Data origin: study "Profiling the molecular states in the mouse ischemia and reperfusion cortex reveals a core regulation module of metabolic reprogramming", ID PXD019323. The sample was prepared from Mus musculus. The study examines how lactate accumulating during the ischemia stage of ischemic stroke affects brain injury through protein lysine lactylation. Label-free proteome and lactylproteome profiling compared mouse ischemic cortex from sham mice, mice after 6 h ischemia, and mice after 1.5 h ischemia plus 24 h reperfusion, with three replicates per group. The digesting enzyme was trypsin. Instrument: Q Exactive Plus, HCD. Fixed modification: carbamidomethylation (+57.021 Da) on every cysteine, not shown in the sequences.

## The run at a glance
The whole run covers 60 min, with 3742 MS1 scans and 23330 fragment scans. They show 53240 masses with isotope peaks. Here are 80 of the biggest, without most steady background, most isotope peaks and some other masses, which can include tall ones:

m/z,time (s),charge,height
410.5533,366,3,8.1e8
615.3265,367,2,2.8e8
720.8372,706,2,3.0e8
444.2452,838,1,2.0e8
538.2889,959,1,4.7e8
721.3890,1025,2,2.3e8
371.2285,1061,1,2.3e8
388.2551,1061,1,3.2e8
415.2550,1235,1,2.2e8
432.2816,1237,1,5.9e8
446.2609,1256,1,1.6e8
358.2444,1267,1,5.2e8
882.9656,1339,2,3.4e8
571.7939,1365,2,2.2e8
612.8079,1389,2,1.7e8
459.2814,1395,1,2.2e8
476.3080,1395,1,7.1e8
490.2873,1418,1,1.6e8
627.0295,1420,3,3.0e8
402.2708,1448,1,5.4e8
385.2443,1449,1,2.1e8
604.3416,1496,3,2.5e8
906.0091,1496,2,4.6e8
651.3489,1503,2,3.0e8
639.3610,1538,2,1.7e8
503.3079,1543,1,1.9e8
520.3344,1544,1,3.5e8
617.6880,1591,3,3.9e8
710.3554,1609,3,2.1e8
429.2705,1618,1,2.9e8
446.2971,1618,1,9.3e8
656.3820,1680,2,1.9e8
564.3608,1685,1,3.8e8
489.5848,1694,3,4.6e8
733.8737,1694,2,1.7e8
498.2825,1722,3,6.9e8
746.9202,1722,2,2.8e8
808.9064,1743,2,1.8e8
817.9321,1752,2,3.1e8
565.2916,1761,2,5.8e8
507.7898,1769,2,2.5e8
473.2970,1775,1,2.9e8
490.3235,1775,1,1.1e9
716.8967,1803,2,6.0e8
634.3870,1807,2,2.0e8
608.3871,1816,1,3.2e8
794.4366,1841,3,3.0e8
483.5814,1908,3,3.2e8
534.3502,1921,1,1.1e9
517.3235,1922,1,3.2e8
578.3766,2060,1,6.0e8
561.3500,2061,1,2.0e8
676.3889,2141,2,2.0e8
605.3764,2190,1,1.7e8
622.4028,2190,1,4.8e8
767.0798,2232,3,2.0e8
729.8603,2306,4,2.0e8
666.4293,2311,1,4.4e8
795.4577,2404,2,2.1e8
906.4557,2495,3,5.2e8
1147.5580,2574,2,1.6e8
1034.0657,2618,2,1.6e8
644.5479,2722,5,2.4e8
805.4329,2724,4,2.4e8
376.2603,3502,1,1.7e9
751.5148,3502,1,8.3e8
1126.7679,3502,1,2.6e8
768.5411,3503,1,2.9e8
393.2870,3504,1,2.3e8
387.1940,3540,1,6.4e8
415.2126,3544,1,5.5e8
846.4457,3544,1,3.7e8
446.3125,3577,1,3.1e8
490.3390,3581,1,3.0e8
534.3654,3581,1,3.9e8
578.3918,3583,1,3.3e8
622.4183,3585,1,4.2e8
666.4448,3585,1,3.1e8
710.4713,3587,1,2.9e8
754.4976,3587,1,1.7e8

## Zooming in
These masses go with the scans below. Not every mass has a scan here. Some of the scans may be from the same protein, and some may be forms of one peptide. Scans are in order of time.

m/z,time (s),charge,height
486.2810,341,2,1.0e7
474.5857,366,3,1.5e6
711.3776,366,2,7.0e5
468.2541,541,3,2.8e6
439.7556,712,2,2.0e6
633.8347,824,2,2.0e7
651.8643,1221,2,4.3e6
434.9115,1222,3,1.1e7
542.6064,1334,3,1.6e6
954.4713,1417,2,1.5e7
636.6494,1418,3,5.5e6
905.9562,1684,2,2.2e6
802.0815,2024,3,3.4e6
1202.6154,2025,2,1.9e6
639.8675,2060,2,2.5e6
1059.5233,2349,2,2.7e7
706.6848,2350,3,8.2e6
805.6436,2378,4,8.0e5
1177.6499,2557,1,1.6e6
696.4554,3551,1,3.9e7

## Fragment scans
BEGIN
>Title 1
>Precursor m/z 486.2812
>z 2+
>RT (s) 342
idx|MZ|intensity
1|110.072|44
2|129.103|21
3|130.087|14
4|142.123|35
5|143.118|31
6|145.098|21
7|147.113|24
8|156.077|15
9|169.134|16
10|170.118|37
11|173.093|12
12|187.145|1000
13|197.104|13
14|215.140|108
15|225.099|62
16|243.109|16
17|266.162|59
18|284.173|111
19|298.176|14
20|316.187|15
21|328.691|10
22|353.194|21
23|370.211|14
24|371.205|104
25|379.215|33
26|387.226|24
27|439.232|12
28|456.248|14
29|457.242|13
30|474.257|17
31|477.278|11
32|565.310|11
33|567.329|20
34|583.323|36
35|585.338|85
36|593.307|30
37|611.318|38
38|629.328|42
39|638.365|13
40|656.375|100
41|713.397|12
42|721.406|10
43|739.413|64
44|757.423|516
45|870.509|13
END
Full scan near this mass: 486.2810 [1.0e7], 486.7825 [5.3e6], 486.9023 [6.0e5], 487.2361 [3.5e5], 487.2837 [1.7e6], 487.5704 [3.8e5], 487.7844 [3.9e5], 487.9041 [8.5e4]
Plausible peptides:
  TITAK[+86.0368]SHK [very likely]
Fragment ions: [(147.113, "y1"), (284.173, "y2"), (371.205, "y3"), (585.338, "y4"), (656.375, "y5"), (328.691, "y5++"), (757.423, "y6"), (379.215, "y6++"), (870.509, "y7"), (215.140, "b2"), (316.187, "b3"), (387.226, "b4"), (129.103, "y1-H2O"), (130.087, "y1-NH3"), (266.162, "y2-H2O"), (353.194, "y3-H2O"), (567.329, "y4-H2O"), (638.365, "y5-H2O"), (739.413, "y6-H2O"), (370.211, "y6-H2O++"), (298.176, "b3-H2O"), (187.145, "a2"), (477.278, "precursor-H2O++"), (145.098, "internal TA-CO"), (173.093, "internal TA"), (197.104, "internal SH-CO"), (225.099, "internal SH"), (439.232, "internal K[+86.0368]SH"), (474.257, "internal TAK[+86.0368]S"), (110.072, "immonium H")]

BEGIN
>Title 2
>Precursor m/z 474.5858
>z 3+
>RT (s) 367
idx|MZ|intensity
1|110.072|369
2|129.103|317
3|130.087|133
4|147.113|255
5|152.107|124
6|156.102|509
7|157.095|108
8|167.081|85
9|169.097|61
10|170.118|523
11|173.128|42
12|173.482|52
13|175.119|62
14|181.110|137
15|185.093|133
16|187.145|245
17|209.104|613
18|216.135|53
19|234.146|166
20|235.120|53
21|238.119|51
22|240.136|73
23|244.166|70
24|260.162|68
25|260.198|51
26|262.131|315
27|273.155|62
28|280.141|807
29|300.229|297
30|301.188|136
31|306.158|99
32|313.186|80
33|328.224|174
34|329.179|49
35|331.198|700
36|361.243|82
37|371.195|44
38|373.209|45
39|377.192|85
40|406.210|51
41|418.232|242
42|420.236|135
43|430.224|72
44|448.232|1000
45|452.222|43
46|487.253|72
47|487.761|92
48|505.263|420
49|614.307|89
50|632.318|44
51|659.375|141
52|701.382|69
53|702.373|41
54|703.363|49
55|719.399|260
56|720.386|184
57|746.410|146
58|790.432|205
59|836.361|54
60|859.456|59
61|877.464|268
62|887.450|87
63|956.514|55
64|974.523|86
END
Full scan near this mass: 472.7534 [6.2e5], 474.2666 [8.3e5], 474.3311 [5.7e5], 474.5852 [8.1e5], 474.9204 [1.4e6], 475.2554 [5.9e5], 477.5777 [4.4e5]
Plausible peptides:
  HAAPAPSAK[+86.0368]SSPSK [very likely]
Fragment ions: [(147.113, "y1"), (234.146, "y2"), (331.198, "y3"), (418.232, "y4"), (505.263, "y5"), (719.399, "y6"), (790.432, "y7"), (877.464, "y8"), (974.523, "y9"), (487.761, "y9++"), (209.104, "b2"), (280.141, "b3"), (377.192, "b4"), (448.232, "b5"), (632.318, "b7"), (129.103, "y1-H2O"), (130.087, "y1-NH3"), (216.135, "y2-H2O"), (313.186, "y3-H2O"), (157.095, "y3-H2O++"), (487.253, "y5-H2O"), (701.382, "y6-H2O"), (702.373, "y6-NH3"), (859.456, "y8-H2O"), (956.514, "y9-H2O"), (262.131, "b3-H2O"), (430.224, "b5-H2O"), (614.307, "b7-H2O"), (181.110, "a2"), (420.236, "a5"), (167.081, "internal PS-H2O"), (169.097, "internal AP"), (185.093, "internal PS"), (240.136, "internal AAP"), (373.209, "internal SAK[+86.0368]"), (110.072, "immonium H")]

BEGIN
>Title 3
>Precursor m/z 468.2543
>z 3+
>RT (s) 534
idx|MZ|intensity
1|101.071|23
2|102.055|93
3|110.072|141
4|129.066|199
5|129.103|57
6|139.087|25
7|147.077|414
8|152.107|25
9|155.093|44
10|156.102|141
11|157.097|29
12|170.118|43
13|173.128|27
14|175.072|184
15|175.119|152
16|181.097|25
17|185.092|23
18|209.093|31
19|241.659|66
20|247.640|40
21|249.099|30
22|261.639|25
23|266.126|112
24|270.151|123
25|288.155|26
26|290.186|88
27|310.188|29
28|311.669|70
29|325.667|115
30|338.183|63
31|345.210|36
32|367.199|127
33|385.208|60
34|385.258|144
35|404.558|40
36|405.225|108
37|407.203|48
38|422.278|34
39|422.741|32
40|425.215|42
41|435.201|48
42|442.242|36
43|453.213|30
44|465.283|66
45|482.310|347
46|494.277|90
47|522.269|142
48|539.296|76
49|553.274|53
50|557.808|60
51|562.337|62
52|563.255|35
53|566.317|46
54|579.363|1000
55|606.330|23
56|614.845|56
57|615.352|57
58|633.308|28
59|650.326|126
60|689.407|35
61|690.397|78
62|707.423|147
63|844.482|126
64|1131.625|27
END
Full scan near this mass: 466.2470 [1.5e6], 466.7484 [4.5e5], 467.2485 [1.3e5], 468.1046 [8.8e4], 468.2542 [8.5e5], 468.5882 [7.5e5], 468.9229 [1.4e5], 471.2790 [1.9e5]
Plausible peptides:
  SSPSK[+72.0211]HQPPPIR [very likely]
Fragment ions: [(175.119, "y1"), (385.258, "y3"), (482.310, "y4"), (241.659, "y4++"), (579.363, "y5"), (290.186, "y5++"), (707.423, "y6"), (844.482, "y7"), (422.741, "y7++"), (1131.625, "y9"), (566.317, "y9++"), (614.845, "y10++"), (175.072, "b2"), (465.283, "y4-NH3"), (562.337, "y5-NH3"), (690.397, "y6-NH3"), (557.808, "y9-NH3++"), (606.330, "y10-NH3++"), (147.077, "a2"), (157.097, "internal SP-CO"), (185.092, "internal SP"), (266.126, "internal HQ"), (288.155, "internal SK[+72.0211]"), (310.188, "internal K[+72.0211]H-CO"), (338.183, "internal K[+72.0211]H"), (367.199, "internal PSK[+72.0211]-H2O"), (385.208, "internal PSK[+72.0211]"), (407.203, "internal SK[+72.0211]H-H2O"), (425.215, "internal SK[+72.0211]H"), (522.269, "internal PSK[+72.0211]H"), (553.274, "internal SK[+72.0211]HQ"), (650.326, "internal PSK[+72.0211]HQ"), (101.071, "immonium Q"), (110.072, "immonium H"), (615.352, "y10++ M+1")]

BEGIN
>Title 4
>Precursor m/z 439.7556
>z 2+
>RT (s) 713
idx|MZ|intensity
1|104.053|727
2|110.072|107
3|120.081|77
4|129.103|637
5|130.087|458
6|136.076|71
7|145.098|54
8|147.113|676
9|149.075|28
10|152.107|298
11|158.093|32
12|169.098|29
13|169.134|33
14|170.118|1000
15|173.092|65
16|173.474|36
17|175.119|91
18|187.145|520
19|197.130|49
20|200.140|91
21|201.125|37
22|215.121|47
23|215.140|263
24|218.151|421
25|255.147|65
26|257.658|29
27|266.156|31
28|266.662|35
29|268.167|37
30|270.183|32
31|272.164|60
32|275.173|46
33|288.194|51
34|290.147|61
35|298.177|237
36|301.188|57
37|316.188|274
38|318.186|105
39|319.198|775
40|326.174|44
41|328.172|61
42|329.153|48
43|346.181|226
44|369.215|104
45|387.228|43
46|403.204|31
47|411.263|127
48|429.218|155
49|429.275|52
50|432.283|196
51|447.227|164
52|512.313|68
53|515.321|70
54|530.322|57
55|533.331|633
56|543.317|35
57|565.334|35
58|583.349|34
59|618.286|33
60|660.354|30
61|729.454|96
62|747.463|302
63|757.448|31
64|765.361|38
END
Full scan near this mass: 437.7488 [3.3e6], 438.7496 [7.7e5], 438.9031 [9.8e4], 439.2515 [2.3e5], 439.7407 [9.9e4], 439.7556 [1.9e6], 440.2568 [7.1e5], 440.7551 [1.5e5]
Plausible peptides:
  MK[+86.0368]TITAK [very likely]
Fragment ions: [(147.113, "y1"), (218.151, "y2"), (319.198, "y3"), (432.283, "y4"), (533.331, "y5"), (747.463, "y6"), (346.181, "b2"), (447.227, "b3"), (129.103, "y1-H2O"), (130.087, "y1-NH3"), (200.140, "y2-H2O"), (201.125, "y2-NH3"), (301.188, "y3-H2O"), (515.321, "y5-H2O"), (729.454, "y6-H2O"), (328.172, "b2-H2O"), (329.153, "b2-NH3"), (429.218, "b3-H2O"), (318.186, "a2"), (145.098, "internal TA-CO"), (173.092, "internal TA"), (187.145, "internal TI-CO"), (197.130, "internal TI-H2O"), (215.140, "internal TI"), (288.194, "internal K[+86.0368]T-CO"), (298.177, "internal K[+86.0368]T-H2O"), (316.188, "internal K[+86.0368]T"), (387.228, "internal TITA"), (411.263, "internal K[+86.0368]TI-H2O"), (429.275, "internal K[+86.0368]TI"), (530.322, "internal K[+86.0368]TIT"), (104.053, "immonium M")]

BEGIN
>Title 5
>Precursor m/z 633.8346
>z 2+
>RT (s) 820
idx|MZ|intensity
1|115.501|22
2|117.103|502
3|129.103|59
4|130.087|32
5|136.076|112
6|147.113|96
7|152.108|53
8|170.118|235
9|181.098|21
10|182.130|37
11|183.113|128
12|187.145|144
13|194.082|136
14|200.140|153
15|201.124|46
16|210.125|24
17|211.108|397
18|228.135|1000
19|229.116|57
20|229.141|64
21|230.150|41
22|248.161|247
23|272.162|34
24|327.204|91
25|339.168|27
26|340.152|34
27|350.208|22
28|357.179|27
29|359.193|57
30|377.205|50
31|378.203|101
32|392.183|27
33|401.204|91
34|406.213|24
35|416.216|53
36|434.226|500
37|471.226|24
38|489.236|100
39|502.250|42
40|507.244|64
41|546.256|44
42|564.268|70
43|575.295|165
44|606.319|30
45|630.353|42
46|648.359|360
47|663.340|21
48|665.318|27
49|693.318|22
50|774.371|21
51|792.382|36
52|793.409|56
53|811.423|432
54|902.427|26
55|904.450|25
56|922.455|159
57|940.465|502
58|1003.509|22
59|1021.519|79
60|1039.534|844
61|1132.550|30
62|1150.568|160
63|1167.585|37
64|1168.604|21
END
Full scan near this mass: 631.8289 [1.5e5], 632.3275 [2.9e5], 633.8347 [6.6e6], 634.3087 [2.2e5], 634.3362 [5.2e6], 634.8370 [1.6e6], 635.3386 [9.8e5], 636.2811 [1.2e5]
Plausible peptides:
  VQVEYK[+86.0368]GETK [very likely]
Fragment ions: [(147.113, "y1"), (248.161, "y2"), (377.205, "y3"), (434.226, "y4"), (648.359, "y5"), (811.423, "y6"), (406.213, "y6++"), (940.465, "y7"), (1039.534, "y8"), (1167.585, "y9"), (228.135, "b2"), (327.204, "b3"), (129.103, "y1-H2O"), (130.087, "y1-NH3"), (230.150, "y2-H2O"), (359.193, "y3-H2O"), (416.216, "y4-H2O"), (630.353, "y5-H2O"), (793.409, "y6-H2O"), (922.455, "y7-H2O"), (1021.519, "y8-H2O"), (1150.568, "y9-NH3"), (575.295, "y9-H2O++"), (210.125, "b2-H2O"), (211.108, "b2-NH3"), (200.140, "a2"), (272.162, "internal K[+86.0368]G"), (339.168, "internal QVE-H2O"), (350.208, "internal YK[+86.0368]-CO"), (357.179, "internal QVE"), (378.203, "internal YK[+86.0368]"), (392.183, "internal VEY"), (401.204, "internal K[+86.0368]GE"), (489.236, "internal EYK[+86.0368]-H2O"), (502.250, "internal K[+86.0368]GET"), (507.244, "internal EYK[+86.0368]"), (564.268, "internal EYK[+86.0368]G"), (606.319, "internal VEYK[+86.0368]"), (136.076, "immonium Y"), (229.141, "b2 M+1")]

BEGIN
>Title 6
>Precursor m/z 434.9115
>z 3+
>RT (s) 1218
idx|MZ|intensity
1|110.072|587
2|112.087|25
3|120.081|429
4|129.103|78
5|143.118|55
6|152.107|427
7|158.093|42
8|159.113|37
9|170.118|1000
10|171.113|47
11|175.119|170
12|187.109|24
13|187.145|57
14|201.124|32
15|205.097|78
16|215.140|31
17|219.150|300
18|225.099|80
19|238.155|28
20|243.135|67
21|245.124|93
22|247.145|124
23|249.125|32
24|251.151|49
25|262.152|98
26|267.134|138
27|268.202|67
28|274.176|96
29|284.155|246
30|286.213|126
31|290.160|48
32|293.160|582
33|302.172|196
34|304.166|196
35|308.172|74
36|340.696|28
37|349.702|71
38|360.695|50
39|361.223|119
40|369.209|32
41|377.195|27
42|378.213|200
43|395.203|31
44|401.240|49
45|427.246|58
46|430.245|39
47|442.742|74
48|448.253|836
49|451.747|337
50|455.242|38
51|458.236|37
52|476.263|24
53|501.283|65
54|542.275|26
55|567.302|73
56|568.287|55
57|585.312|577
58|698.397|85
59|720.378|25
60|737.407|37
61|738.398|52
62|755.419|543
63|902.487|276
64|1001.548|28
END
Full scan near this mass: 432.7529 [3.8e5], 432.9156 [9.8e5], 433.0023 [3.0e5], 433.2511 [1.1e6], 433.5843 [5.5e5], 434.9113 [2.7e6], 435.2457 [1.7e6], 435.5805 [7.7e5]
Plausible peptides:
  SK[+86.0368]VFGLHSVSR [very likely]
Fragment ions: [(175.119, "y1"), (262.152, "y2"), (361.223, "y3"), (448.253, "y4"), (585.312, "y5"), (293.160, "y5++"), (698.397, "y6"), (349.702, "y6++"), (755.419, "y7"), (378.213, "y7++"), (902.487, "y8"), (451.747, "y8++"), (1001.548, "y9"), (501.283, "y9++"), (302.172, "b2"), (401.240, "b3"), (201.124, "b3++"), (158.093, "y1-NH3"), (245.124, "y2-NH3"), (430.245, "y4-H2O"), (567.302, "y5-H2O"), (568.287, "y5-NH3"), (340.696, "y6-H2O++"), (737.407, "y7-H2O"), (738.398, "y7-NH3"), (369.209, "y7-H2O++"), (442.742, "y8-H2O++"), (274.176, "a2"), (143.118, "internal GL-CO"), (159.113, "internal SV-CO"), (171.113, "internal GL"), (187.109, "internal SV"), (205.097, "internal FG"), (219.150, "internal VF-CO"), (225.099, "internal HS"), (247.145, "internal VF"), (251.151, "internal LH"), (304.166, "internal VFG"), (308.172, "internal GLH"), (395.203, "internal GLHS"), (455.242, "internal FGLH"), (110.072, "immonium H"), (112.087, "immonium R-NH3"), (120.081, "immonium F")]

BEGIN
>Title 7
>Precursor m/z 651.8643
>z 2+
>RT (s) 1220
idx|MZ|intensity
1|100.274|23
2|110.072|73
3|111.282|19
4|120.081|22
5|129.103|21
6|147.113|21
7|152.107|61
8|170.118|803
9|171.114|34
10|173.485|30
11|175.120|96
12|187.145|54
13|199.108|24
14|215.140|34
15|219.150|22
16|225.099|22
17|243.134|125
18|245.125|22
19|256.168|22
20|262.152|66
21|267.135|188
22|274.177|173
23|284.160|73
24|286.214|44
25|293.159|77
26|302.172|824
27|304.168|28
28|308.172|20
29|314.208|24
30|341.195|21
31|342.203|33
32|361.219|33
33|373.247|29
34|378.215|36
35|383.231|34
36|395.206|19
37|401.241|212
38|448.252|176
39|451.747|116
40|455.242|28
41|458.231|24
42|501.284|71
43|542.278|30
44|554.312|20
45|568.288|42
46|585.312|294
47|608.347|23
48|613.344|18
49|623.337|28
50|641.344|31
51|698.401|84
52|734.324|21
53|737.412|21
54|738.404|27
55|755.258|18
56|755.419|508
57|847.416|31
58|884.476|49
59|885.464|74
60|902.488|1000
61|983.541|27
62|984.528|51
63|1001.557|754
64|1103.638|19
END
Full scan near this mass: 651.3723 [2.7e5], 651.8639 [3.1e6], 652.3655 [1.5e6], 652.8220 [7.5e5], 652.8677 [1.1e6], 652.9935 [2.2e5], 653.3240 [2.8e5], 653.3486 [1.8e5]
Same neutral mass as scan 6, at another charge and at about the same time. The peaks in common include that scan's y5++, y6, y7, y7++, y8, y8++, y9 and y9++.
Plausible peptides:
  SK[+86.0368]VFGLHSVSR [very likely]
Fragment ions: [(175.120, "y1"), (262.152, "y2"), (361.219, "y3"), (448.252, "y4"), (585.312, "y5"), (293.159, "y5++"), (698.401, "y6"), (755.419, "y7"), (378.215, "y7++"), (902.488, "y8"), (451.747, "y8++"), (1001.557, "y9"), (501.284, "y9++"), (608.347, "y10++"), (302.172, "b2"), (401.241, "b3"), (245.125, "y2-NH3"), (568.288, "y5-NH3"), (737.412, "y7-H2O"), (884.476, "y8-H2O"), (885.464, "y8-NH3"), (983.541, "y9-H2O"), (984.528, "y9-NH3"), (284.160, "b2-H2O"), (383.231, "b3-H2O"), (274.177, "a2"), (373.247, "a3"), (171.114, "internal GL"), (225.099, "internal HS"), (286.214, "internal K[+86.0368]V-CO"), (304.168, "internal VFG"), (308.172, "internal GLH"), (314.208, "internal K[+86.0368]V"), (395.206, "internal GLHS"), (455.242, "internal FGLH"), (110.072, "immonium H"), (120.081, "immonium F")]

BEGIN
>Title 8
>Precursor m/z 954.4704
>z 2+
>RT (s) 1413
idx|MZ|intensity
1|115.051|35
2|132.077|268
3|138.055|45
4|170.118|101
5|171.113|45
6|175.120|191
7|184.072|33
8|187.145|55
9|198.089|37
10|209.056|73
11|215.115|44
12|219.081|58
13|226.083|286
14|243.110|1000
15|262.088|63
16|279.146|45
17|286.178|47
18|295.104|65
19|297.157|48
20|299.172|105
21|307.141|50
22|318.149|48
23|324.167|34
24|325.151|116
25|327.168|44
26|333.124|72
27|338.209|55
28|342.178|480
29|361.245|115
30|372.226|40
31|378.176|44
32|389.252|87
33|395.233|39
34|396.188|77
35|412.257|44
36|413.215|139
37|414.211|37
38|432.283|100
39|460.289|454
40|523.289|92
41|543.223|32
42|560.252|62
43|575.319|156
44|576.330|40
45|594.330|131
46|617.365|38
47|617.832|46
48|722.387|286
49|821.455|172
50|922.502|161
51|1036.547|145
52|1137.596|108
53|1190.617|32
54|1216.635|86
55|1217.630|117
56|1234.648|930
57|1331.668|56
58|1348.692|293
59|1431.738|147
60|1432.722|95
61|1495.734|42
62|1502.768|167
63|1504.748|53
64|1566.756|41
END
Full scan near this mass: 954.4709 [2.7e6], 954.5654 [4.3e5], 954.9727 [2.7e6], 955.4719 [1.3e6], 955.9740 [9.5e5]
Plausible peptides:
  NQVAM[+15.9949]NPTNTVFDAK[+86.0368]R [very likely]
Fragment ions: [(175.120, "y1"), (389.252, "y2"), (460.289, "y3"), (575.319, "y4"), (722.387, "y5"), (821.455, "y6"), (922.502, "y7"), (1036.547, "y8"), (1137.596, "y9"), (1234.648, "y10"), (617.832, "y10++"), (1348.692, "y11"), (1495.734, "y12"), (1566.756, "y13"), (243.110, "b2"), (342.178, "b3"), (413.215, "b4"), (560.252, "b5"), (372.226, "y2-NH3"), (1216.635, "y10-H2O"), (1217.630, "y10-NH3"), (1331.668, "y11-NH3"), (1502.768, "y13-CH4SO"), (226.083, "b2-NH3"), (324.167, "b3-H2O"), (325.151, "b3-NH3"), (396.188, "b4-NH3"), (543.223, "b5-NH3"), (215.115, "a2"), (171.113, "internal VA"), (219.081, "internal AM[+15.9949]"), (262.088, "internal M[+15.9949]N"), (286.178, "internal AK[+86.0368]"), (299.172, "internal QVA"), (318.149, "internal VAM[+15.9949]"), (333.124, "internal AM[+15.9949]N")]

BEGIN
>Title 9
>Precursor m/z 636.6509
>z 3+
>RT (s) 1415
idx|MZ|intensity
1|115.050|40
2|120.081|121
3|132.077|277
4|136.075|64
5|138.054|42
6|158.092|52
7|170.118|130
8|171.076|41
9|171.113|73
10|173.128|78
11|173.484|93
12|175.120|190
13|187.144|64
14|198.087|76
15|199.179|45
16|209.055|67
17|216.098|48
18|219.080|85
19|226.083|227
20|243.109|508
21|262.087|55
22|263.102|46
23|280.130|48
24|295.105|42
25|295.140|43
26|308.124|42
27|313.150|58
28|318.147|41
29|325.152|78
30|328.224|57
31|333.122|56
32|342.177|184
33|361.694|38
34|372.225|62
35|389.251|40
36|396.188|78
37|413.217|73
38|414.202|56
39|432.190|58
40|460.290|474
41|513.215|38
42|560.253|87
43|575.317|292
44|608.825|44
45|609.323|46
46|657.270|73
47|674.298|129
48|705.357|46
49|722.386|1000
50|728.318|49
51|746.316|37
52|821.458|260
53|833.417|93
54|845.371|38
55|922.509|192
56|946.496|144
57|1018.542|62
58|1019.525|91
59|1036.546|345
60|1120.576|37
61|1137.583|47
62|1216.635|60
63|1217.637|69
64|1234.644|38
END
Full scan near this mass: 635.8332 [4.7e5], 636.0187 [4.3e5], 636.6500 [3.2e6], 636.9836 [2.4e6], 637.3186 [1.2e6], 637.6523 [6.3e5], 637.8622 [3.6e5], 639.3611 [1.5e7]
Same neutral mass as scan 8, at another charge and at about the same time. Recurring here: scan 8's y3, y4, y5, y6, y7, y8, y9 and y10.
Plausible peptides:
  NQVAM[+15.9949]NPTNTVFDAK[+86.0368]R [very likely]
Fragment ions: [(175.120, "y1"), (389.251, "y2"), (460.290, "y3"), (575.317, "y4"), (722.386, "y5"), (361.694, "y5++"), (821.458, "y6"), (922.509, "y7"), (1036.546, "y8"), (1137.583, "y9"), (1234.644, "y10"), (833.417, "y14++"), (243.109, "b2"), (342.177, "b3"), (413.217, "b4"), (560.253, "b5"), (674.298, "b6"), (158.092, "y1-NH3"), (372.225, "y2-NH3"), (705.357, "y5-NH3"), (1018.542, "y8-H2O"), (1019.525, "y8-NH3"), (1120.576, "y9-NH3"), (1216.635, "y10-H2O"), (1217.637, "y10-NH3"), (608.825, "y10-H2O++"), (609.323, "y10-NH3++"), (226.083, "b2-NH3"), (325.152, "b3-NH3"), (396.188, "b4-NH3"), (657.270, "b6-NH3"), (171.113, "internal VA"), (198.087, "internal TN-H2O"), (216.098, "internal TN"), (219.080, "internal AM[+15.9949]"), (262.087, "internal M[+15.9949]N"), (263.102, "internal FD"), (295.140, "internal NPT-H2O"), (313.150, "internal NPT"), (318.147, "internal VAM[+15.9949]"), (333.122, "internal AM[+15.9949]N"), (414.202, "internal PTNT"), (432.190, "internal VAM[+15.9949]N"), (120.081, "immonium F")]

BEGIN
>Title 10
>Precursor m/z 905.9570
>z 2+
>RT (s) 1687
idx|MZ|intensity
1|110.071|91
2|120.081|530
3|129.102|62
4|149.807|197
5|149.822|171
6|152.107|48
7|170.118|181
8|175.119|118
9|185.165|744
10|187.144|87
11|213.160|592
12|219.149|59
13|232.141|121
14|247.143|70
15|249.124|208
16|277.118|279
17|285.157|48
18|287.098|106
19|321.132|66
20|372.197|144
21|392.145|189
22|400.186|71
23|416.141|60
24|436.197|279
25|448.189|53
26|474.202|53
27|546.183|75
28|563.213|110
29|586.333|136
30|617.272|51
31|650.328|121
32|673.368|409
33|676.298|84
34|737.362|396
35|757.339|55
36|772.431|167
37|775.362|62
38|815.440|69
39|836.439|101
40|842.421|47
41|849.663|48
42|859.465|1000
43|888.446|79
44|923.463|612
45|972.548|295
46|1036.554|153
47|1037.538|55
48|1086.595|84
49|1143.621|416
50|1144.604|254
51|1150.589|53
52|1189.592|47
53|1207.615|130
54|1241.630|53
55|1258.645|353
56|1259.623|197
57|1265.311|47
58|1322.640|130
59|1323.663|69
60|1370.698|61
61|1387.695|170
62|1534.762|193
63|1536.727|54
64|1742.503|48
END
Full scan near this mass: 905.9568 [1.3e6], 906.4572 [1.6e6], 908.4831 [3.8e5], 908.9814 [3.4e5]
Plausible peptides:
  IVFEDGNISVSK[+86.0368]GM[+15.9949]GR [very likely]
Fragment ions: [(175.119, "y1"), (232.141, "y2"), (436.197, "y4"), (650.328, "y5"), (737.362, "y6"), (836.439, "y7"), (923.463, "y8"), (1036.554, "y9"), (1150.589, "y10"), (1207.615, "y11"), (1322.640, "y12"), (213.160, "b2"), (775.362, "b7"), (888.446, "b8"), (372.197, "y4-CH4SO"), (586.333, "y5-CH4SO"), (673.368, "y6-CH4SO"), (772.431, "y7-CH4SO"), (859.465, "y8-CH4SO"), (972.548, "y9-CH4SO"), (1086.595, "y10-CH4SO"), (1143.621, "y11-CH4SO"), (1189.592, "y11-H2O"), (1258.645, "y12-CH4SO"), (1534.762, "y14-CH4SO"), (185.165, "a2"), (285.157, "internal GNI"), (287.098, "internal DGN"), (392.145, "internal FED"), (400.186, "internal DGNI"), (416.141, "internal EDGN"), (120.081, "immonium F")]

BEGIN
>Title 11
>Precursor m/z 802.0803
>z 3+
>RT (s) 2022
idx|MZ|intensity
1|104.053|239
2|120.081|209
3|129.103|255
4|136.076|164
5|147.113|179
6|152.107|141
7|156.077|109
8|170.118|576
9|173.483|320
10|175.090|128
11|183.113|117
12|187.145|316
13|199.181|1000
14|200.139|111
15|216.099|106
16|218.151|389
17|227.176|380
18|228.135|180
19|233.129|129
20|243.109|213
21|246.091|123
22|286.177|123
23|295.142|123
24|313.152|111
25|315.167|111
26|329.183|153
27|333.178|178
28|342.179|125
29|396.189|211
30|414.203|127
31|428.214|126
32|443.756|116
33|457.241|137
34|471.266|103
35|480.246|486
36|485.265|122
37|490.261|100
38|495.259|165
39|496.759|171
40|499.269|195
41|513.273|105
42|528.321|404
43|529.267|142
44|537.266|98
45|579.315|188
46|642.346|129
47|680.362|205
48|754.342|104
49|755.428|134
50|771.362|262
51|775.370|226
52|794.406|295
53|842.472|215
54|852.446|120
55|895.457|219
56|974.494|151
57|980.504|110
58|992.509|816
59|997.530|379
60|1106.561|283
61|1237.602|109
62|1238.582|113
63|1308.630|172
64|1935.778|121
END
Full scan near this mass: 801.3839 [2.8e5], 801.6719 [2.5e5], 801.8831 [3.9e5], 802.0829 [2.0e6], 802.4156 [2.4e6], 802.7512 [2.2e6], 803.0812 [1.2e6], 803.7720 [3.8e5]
Plausible peptides:
  LIGDAAK[+86.0368]NQVAMNPTNTVFDAK [very likely]
Fragment ions: [(147.113, "y1"), (218.151, "y2"), (333.178, "y3"), (480.246, "y4"), (579.315, "y5"), (680.362, "y6"), (794.406, "y7"), (895.457, "y8"), (992.509, "y9"), (496.759, "y9++"), (1106.561, "y10"), (1237.602, "y11"), (1308.630, "y12"), (227.176, "b2"), (755.428, "b7"), (997.530, "b9"), (499.269, "b9++"), (129.103, "y1-H2O"), (200.139, "y2-H2O"), (315.167, "y3-H2O"), (974.494, "y9-H2O"), (852.446, "b8-NH3"), (980.504, "b9-NH3"), (490.261, "b9-H2O++"), (199.181, "a2"), (216.099, "internal TN"), (228.135, "internal QV"), (243.109, "internal NQ"), (246.091, "internal MN"), (286.177, "internal AK[+86.0368]"), (295.142, "internal NPT-H2O"), (313.152, "internal NPT"), (329.183, "internal K[+86.0368]N"), (342.179, "internal NQV"), (457.241, "internal K[+86.0368]NQ"), (104.053, "immonium M"), (120.081, "immonium F")]

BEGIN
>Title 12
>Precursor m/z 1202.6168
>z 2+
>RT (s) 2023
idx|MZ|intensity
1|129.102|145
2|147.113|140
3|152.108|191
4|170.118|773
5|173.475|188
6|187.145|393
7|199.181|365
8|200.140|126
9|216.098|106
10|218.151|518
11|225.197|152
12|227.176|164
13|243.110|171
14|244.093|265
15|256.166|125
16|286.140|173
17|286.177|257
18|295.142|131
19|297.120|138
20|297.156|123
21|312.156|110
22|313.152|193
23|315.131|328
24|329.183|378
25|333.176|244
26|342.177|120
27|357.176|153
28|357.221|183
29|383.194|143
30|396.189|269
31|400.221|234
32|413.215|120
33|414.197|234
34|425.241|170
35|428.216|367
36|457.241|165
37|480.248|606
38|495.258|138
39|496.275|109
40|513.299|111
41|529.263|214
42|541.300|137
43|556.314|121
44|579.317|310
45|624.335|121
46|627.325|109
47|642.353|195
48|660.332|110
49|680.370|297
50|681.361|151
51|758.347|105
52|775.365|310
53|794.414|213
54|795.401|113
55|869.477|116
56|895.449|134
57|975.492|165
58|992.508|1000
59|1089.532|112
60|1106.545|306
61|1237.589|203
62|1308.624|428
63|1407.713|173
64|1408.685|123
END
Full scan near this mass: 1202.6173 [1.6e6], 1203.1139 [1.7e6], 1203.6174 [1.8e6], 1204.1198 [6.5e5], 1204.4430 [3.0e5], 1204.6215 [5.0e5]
The same neutral mass as scan 11, in a different charge state and at about the same time. Shared peaks include scan 11's y5, y6, y7, y8, y9, y10, y11 and y12.
Plausible peptides:
  LIGDAAK[+86.0368]NQVAMNPTNTVFDAK [very likely]
Fragment ions: [(147.113, "y1"), (218.151, "y2"), (333.176, "y3"), (480.248, "y4"), (579.317, "y5"), (680.370, "y6"), (794.414, "y7"), (895.449, "y8"), (992.508, "y9"), (1106.545, "y10"), (1237.589, "y11"), (1308.624, "y12"), (1407.713, "y13"), (1089.532, "y20++"), (227.176, "b2"), (541.300, "b6"), (869.477, "b8"), (129.102, "y1-H2O"), (200.140, "y2-H2O"), (975.492, "y9-NH3"), (199.181, "a2"), (244.093, "internal GDA"), (286.140, "internal IGD"), (295.142, "internal NPT-H2O"), (313.152, "internal NPT"), (315.131, "internal GDAA"), (342.177, "internal NQV"), (357.176, "internal IGDA"), (400.221, "internal AK[+86.0368]N"), (413.215, "internal NQVA"), (414.197, "internal PTNT"), (457.241, "internal K[+86.0368]NQ"), (556.314, "internal K[+86.0368]NQV")]

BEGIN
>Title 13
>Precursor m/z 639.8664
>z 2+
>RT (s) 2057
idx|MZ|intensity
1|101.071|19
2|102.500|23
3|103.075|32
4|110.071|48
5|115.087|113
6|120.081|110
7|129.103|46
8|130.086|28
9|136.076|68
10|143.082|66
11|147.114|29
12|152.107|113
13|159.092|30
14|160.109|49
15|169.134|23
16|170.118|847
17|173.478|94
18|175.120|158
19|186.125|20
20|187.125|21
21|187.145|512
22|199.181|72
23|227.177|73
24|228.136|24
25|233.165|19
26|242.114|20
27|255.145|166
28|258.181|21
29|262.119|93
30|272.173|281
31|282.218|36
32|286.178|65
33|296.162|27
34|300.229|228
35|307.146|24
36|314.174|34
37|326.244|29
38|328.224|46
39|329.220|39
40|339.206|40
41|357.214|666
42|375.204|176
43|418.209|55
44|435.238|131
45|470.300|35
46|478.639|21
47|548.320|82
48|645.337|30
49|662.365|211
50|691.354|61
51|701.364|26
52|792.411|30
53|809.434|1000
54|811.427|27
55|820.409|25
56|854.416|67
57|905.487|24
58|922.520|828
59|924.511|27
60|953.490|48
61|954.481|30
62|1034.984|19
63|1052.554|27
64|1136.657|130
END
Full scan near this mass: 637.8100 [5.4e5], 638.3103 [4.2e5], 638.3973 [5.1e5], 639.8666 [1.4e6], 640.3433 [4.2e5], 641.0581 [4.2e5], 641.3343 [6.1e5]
Plausible peptides:
  AAK[+86.0368]IFNLYPR [very likely]
Fragment ions: [(175.120, "y1"), (272.173, "y2"), (435.238, "y3"), (548.320, "y4"), (662.365, "y5"), (809.434, "y6"), (922.520, "y7"), (1136.657, "y8"), (143.082, "b2"), (357.214, "b3"), (470.300, "b4"), (255.145, "y2-NH3"), (418.209, "y3-NH3"), (645.337, "y5-NH3"), (792.411, "y6-NH3"), (905.487, "y7-NH3"), (339.206, "b3-H2O"), (115.087, "a2"), (329.220, "a3"), (228.136, "internal NL"), (258.181, "internal AK[+86.0368]-CO"), (262.119, "internal FN"), (286.178, "internal AK[+86.0368]"), (300.229, "internal K[+86.0368]I-CO"), (328.224, "internal K[+86.0368]I"), (375.204, "internal IFN"), (120.081, "immonium F"), (136.076, "immonium Y")]

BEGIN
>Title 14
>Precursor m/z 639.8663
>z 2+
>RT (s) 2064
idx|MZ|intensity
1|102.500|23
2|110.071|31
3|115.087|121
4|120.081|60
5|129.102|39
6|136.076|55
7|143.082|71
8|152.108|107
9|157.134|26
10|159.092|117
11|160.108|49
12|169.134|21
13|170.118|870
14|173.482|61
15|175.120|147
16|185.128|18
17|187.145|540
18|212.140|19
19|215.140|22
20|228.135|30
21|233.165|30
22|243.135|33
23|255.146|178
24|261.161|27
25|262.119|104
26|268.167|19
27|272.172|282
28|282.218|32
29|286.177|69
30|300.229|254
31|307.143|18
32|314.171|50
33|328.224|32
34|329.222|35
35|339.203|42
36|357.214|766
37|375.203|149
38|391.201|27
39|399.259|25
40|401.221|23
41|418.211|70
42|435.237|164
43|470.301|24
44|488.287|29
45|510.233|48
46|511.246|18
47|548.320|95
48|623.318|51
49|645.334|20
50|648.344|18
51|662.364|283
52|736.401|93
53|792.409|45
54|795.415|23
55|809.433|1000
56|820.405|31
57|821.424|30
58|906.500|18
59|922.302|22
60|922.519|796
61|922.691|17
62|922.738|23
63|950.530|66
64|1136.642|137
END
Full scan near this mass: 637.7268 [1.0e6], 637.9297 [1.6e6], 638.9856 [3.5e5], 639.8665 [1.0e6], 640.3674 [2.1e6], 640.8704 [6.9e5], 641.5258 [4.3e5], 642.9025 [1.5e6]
Same precursor as scan 13 and at about the same time. Shared peaks include scan 13's y1, y2, y3, y4, y5, y6, y7 and y8.
Plausible peptides:
  AAK[+86.0368]IFNLYPR [very likely]
Fragment ions: [(175.120, "y1"), (272.172, "y2"), (435.237, "y3"), (548.320, "y4"), (662.364, "y5"), (809.433, "y6"), (922.519, "y7"), (1136.642, "y8"), (143.082, "b2"), (357.214, "b3"), (470.301, "b4"), (255.146, "y2-NH3"), (418.211, "y3-NH3"), (645.334, "y5-NH3"), (792.409, "y6-NH3"), (339.203, "b3-H2O"), (115.087, "a2"), (329.222, "a3"), (228.135, "internal NL"), (233.165, "internal IF-CO"), (261.161, "internal IF"), (262.119, "internal FN"), (286.177, "internal AK[+86.0368]"), (300.229, "internal K[+86.0368]I-CO"), (328.224, "internal K[+86.0368]I"), (375.203, "internal IFN"), (391.201, "internal NLY"), (399.259, "internal AK[+86.0368]I"), (488.287, "internal IFNL"), (120.081, "immonium F"), (136.076, "immonium Y")]

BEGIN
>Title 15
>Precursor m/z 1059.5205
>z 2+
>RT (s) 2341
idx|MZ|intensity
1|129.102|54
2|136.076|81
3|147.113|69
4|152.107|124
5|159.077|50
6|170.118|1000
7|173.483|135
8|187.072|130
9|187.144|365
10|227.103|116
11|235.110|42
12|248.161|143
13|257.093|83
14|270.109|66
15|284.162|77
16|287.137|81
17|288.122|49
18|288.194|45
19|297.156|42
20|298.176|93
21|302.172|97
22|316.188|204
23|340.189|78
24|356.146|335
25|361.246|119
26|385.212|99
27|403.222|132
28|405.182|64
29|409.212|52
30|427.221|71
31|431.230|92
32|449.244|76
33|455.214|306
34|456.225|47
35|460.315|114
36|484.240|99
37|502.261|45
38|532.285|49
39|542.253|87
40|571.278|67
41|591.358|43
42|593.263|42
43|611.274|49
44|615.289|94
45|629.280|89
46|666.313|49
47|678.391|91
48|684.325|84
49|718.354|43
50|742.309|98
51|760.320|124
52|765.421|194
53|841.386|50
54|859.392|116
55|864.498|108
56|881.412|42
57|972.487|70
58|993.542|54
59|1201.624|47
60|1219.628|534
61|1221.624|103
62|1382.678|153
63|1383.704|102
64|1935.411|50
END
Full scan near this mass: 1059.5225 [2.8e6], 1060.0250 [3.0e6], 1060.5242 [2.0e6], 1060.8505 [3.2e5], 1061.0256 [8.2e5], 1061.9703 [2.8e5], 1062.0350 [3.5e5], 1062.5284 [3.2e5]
Plausible peptides:
  GETK[+86.0368]SFYPEEVSSMVLTK [very likely]
Fragment ions: [(147.113, "y1"), (248.161, "y2"), (361.246, "y3"), (460.315, "y4"), (591.358, "y5"), (678.391, "y6"), (765.421, "y7"), (864.498, "y8"), (993.542, "y9"), (1219.628, "y11"), (1382.678, "y12"), (187.072, "b2"), (288.122, "b3"), (129.102, "y1-H2O"), (1201.624, "y11-H2O"), (270.109, "b3-H2O"), (484.240, "b4-H2O"), (571.278, "b5-H2O"), (718.354, "b6-H2O"), (881.412, "b7-H2O"), (159.077, "a2"), (356.146, "internal PEE"), (385.212, "internal TK[+86.0368]S-H2O"), (403.222, "internal TK[+86.0368]S"), (405.182, "internal VSSM"), (431.230, "internal K[+86.0368]SF-H2O"), (449.244, "internal K[+86.0368]SF"), (455.214, "internal PEEV"), (629.280, "internal PEEVSS"), (136.076, "immonium Y")]

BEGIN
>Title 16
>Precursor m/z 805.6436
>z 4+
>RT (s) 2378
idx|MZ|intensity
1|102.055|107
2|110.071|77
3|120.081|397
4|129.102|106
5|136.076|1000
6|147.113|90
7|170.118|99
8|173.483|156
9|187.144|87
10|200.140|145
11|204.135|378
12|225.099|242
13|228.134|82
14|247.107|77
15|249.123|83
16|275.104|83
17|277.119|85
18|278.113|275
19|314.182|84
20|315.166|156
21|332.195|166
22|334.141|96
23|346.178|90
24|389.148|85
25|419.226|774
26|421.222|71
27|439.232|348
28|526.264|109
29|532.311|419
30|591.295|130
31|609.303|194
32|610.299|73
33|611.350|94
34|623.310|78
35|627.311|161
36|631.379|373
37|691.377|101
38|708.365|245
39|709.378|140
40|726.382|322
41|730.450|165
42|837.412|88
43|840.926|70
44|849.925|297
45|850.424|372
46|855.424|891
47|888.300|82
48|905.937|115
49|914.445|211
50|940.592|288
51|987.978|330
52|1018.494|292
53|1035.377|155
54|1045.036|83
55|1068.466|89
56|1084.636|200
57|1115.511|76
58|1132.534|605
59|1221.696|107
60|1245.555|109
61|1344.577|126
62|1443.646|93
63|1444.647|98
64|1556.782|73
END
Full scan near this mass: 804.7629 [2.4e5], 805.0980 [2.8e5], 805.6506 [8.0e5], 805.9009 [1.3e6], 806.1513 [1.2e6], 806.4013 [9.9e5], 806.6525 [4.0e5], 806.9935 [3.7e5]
Plausible peptides:
  SHK[+86.0368]STVEYNIFEGMECHGSPLVVISQGK [very likely]
Fragment ions: [(147.113, "y1"), (204.135, "y2"), (332.195, "y3"), (419.226, "y4"), (532.311, "y5"), (631.379, "y6"), (730.450, "y7"), (940.592, "y9"), (1084.636, "y11"), (1221.696, "y12"), (611.350, "y12++"), (691.377, "y13++"), (849.925, "y16++"), (914.445, "y17++"), (987.978, "y18++"), (225.099, "b2"), (439.232, "b3"), (526.264, "b4"), (627.311, "b5"), (726.382, "b6"), (855.424, "b7"), (1018.494, "b8"), (1132.534, "b9"), (623.310, "b10++"), (1068.466, "b17++"), (1245.555, "b21++"), (129.102, "y1-H2O"), (314.182, "y3-H2O"), (315.166, "y3-NH3"), (840.926, "y16-H2O++"), (905.937, "y17-NH3++"), (421.222, "b3-H2O"), (609.303, "b5-H2O"), (708.365, "b6-H2O"), (837.412, "b7-H2O"), (1115.511, "b9-NH3"), (200.140, "internal NI-CO"), (228.134, "internal NI"), (249.123, "internal FE-CO"), (277.119, "internal FE"), (278.113, "internal YN"), (334.141, "internal FEG"), (102.055, "immonium E"), (110.071, "immonium H"), (120.081, "immonium F"), (136.076, "immonium Y"), (850.424, "y16++ M+1")]

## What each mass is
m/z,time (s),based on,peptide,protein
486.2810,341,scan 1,TITAK[+86.0368]SHK,Crmp1
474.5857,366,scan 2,HAAPAPSAK[+86.0368]SSPSK,Crmp1
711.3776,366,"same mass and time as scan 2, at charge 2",HAAPAPSAK[+86.0368]SSPSK,Crmp1
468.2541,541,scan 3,SSPSK[+72.0211]HQPPPIR,Crmp1
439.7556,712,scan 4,MK[+86.0368]TITAK,Crmp1
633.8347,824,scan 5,VQVEYK[+86.0368]GETK,Hspa8
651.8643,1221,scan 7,SK[+86.0368]VFGLHSVSR,Crmp1
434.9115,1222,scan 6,SK[+86.0368]VFGLHSVSR,Crmp1
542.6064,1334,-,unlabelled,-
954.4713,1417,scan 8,NQVAM[+15.9949]NPTNTVFDAK[+86.0368]R,Hspa8
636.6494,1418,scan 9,NQVAM[+15.9949]NPTNTVFDAK[+86.0368]R,Hspa8
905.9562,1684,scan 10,IVFEDGNISVSK[+86.0368]GM[+15.9949]GR,Crmp1
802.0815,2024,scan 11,LIGDAAK[+86.0368]NQVAMNPTNTVFDAK,Hspa8
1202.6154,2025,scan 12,LIGDAAK[+86.0368]NQVAMNPTNTVFDAK,Hspa8
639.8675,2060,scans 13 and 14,AAK[+86.0368]IFNLYPR,Crmp1 (or a close relative)
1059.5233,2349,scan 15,GETK[+86.0368]SFYPEEVSSMVLTK,Hspa8
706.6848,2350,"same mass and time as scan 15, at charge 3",GETK[+86.0368]SFYPEEVSSMVLTK,Hspa8
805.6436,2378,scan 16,SHK[+86.0368]STVEYNIFEGMECHGSPLVVISQGK,Crmp1
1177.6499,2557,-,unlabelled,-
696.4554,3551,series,"probably an ethoxylated polymer, in a series with steps of C2H4O",-

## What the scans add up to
- Scans 1, 2, 3, 4, 6, 7, 10, 13, 14 and 16: 8 peptides of Dihydropyrimidinase-related protein 1 (Crmp1, P97427). These scans cover residues 388-397, 417-467, 486-496 and 512-532 of its 572 residues. 1 of the peptides could also come from a close relative.
- Scans 5, 8, 9, 11, 12 and 15: 4 peptides of Heat shock cognate 71 kDa protein (Hspa8, P63017). These scans cover residues 50-72 and 103-126 of its 646 residues.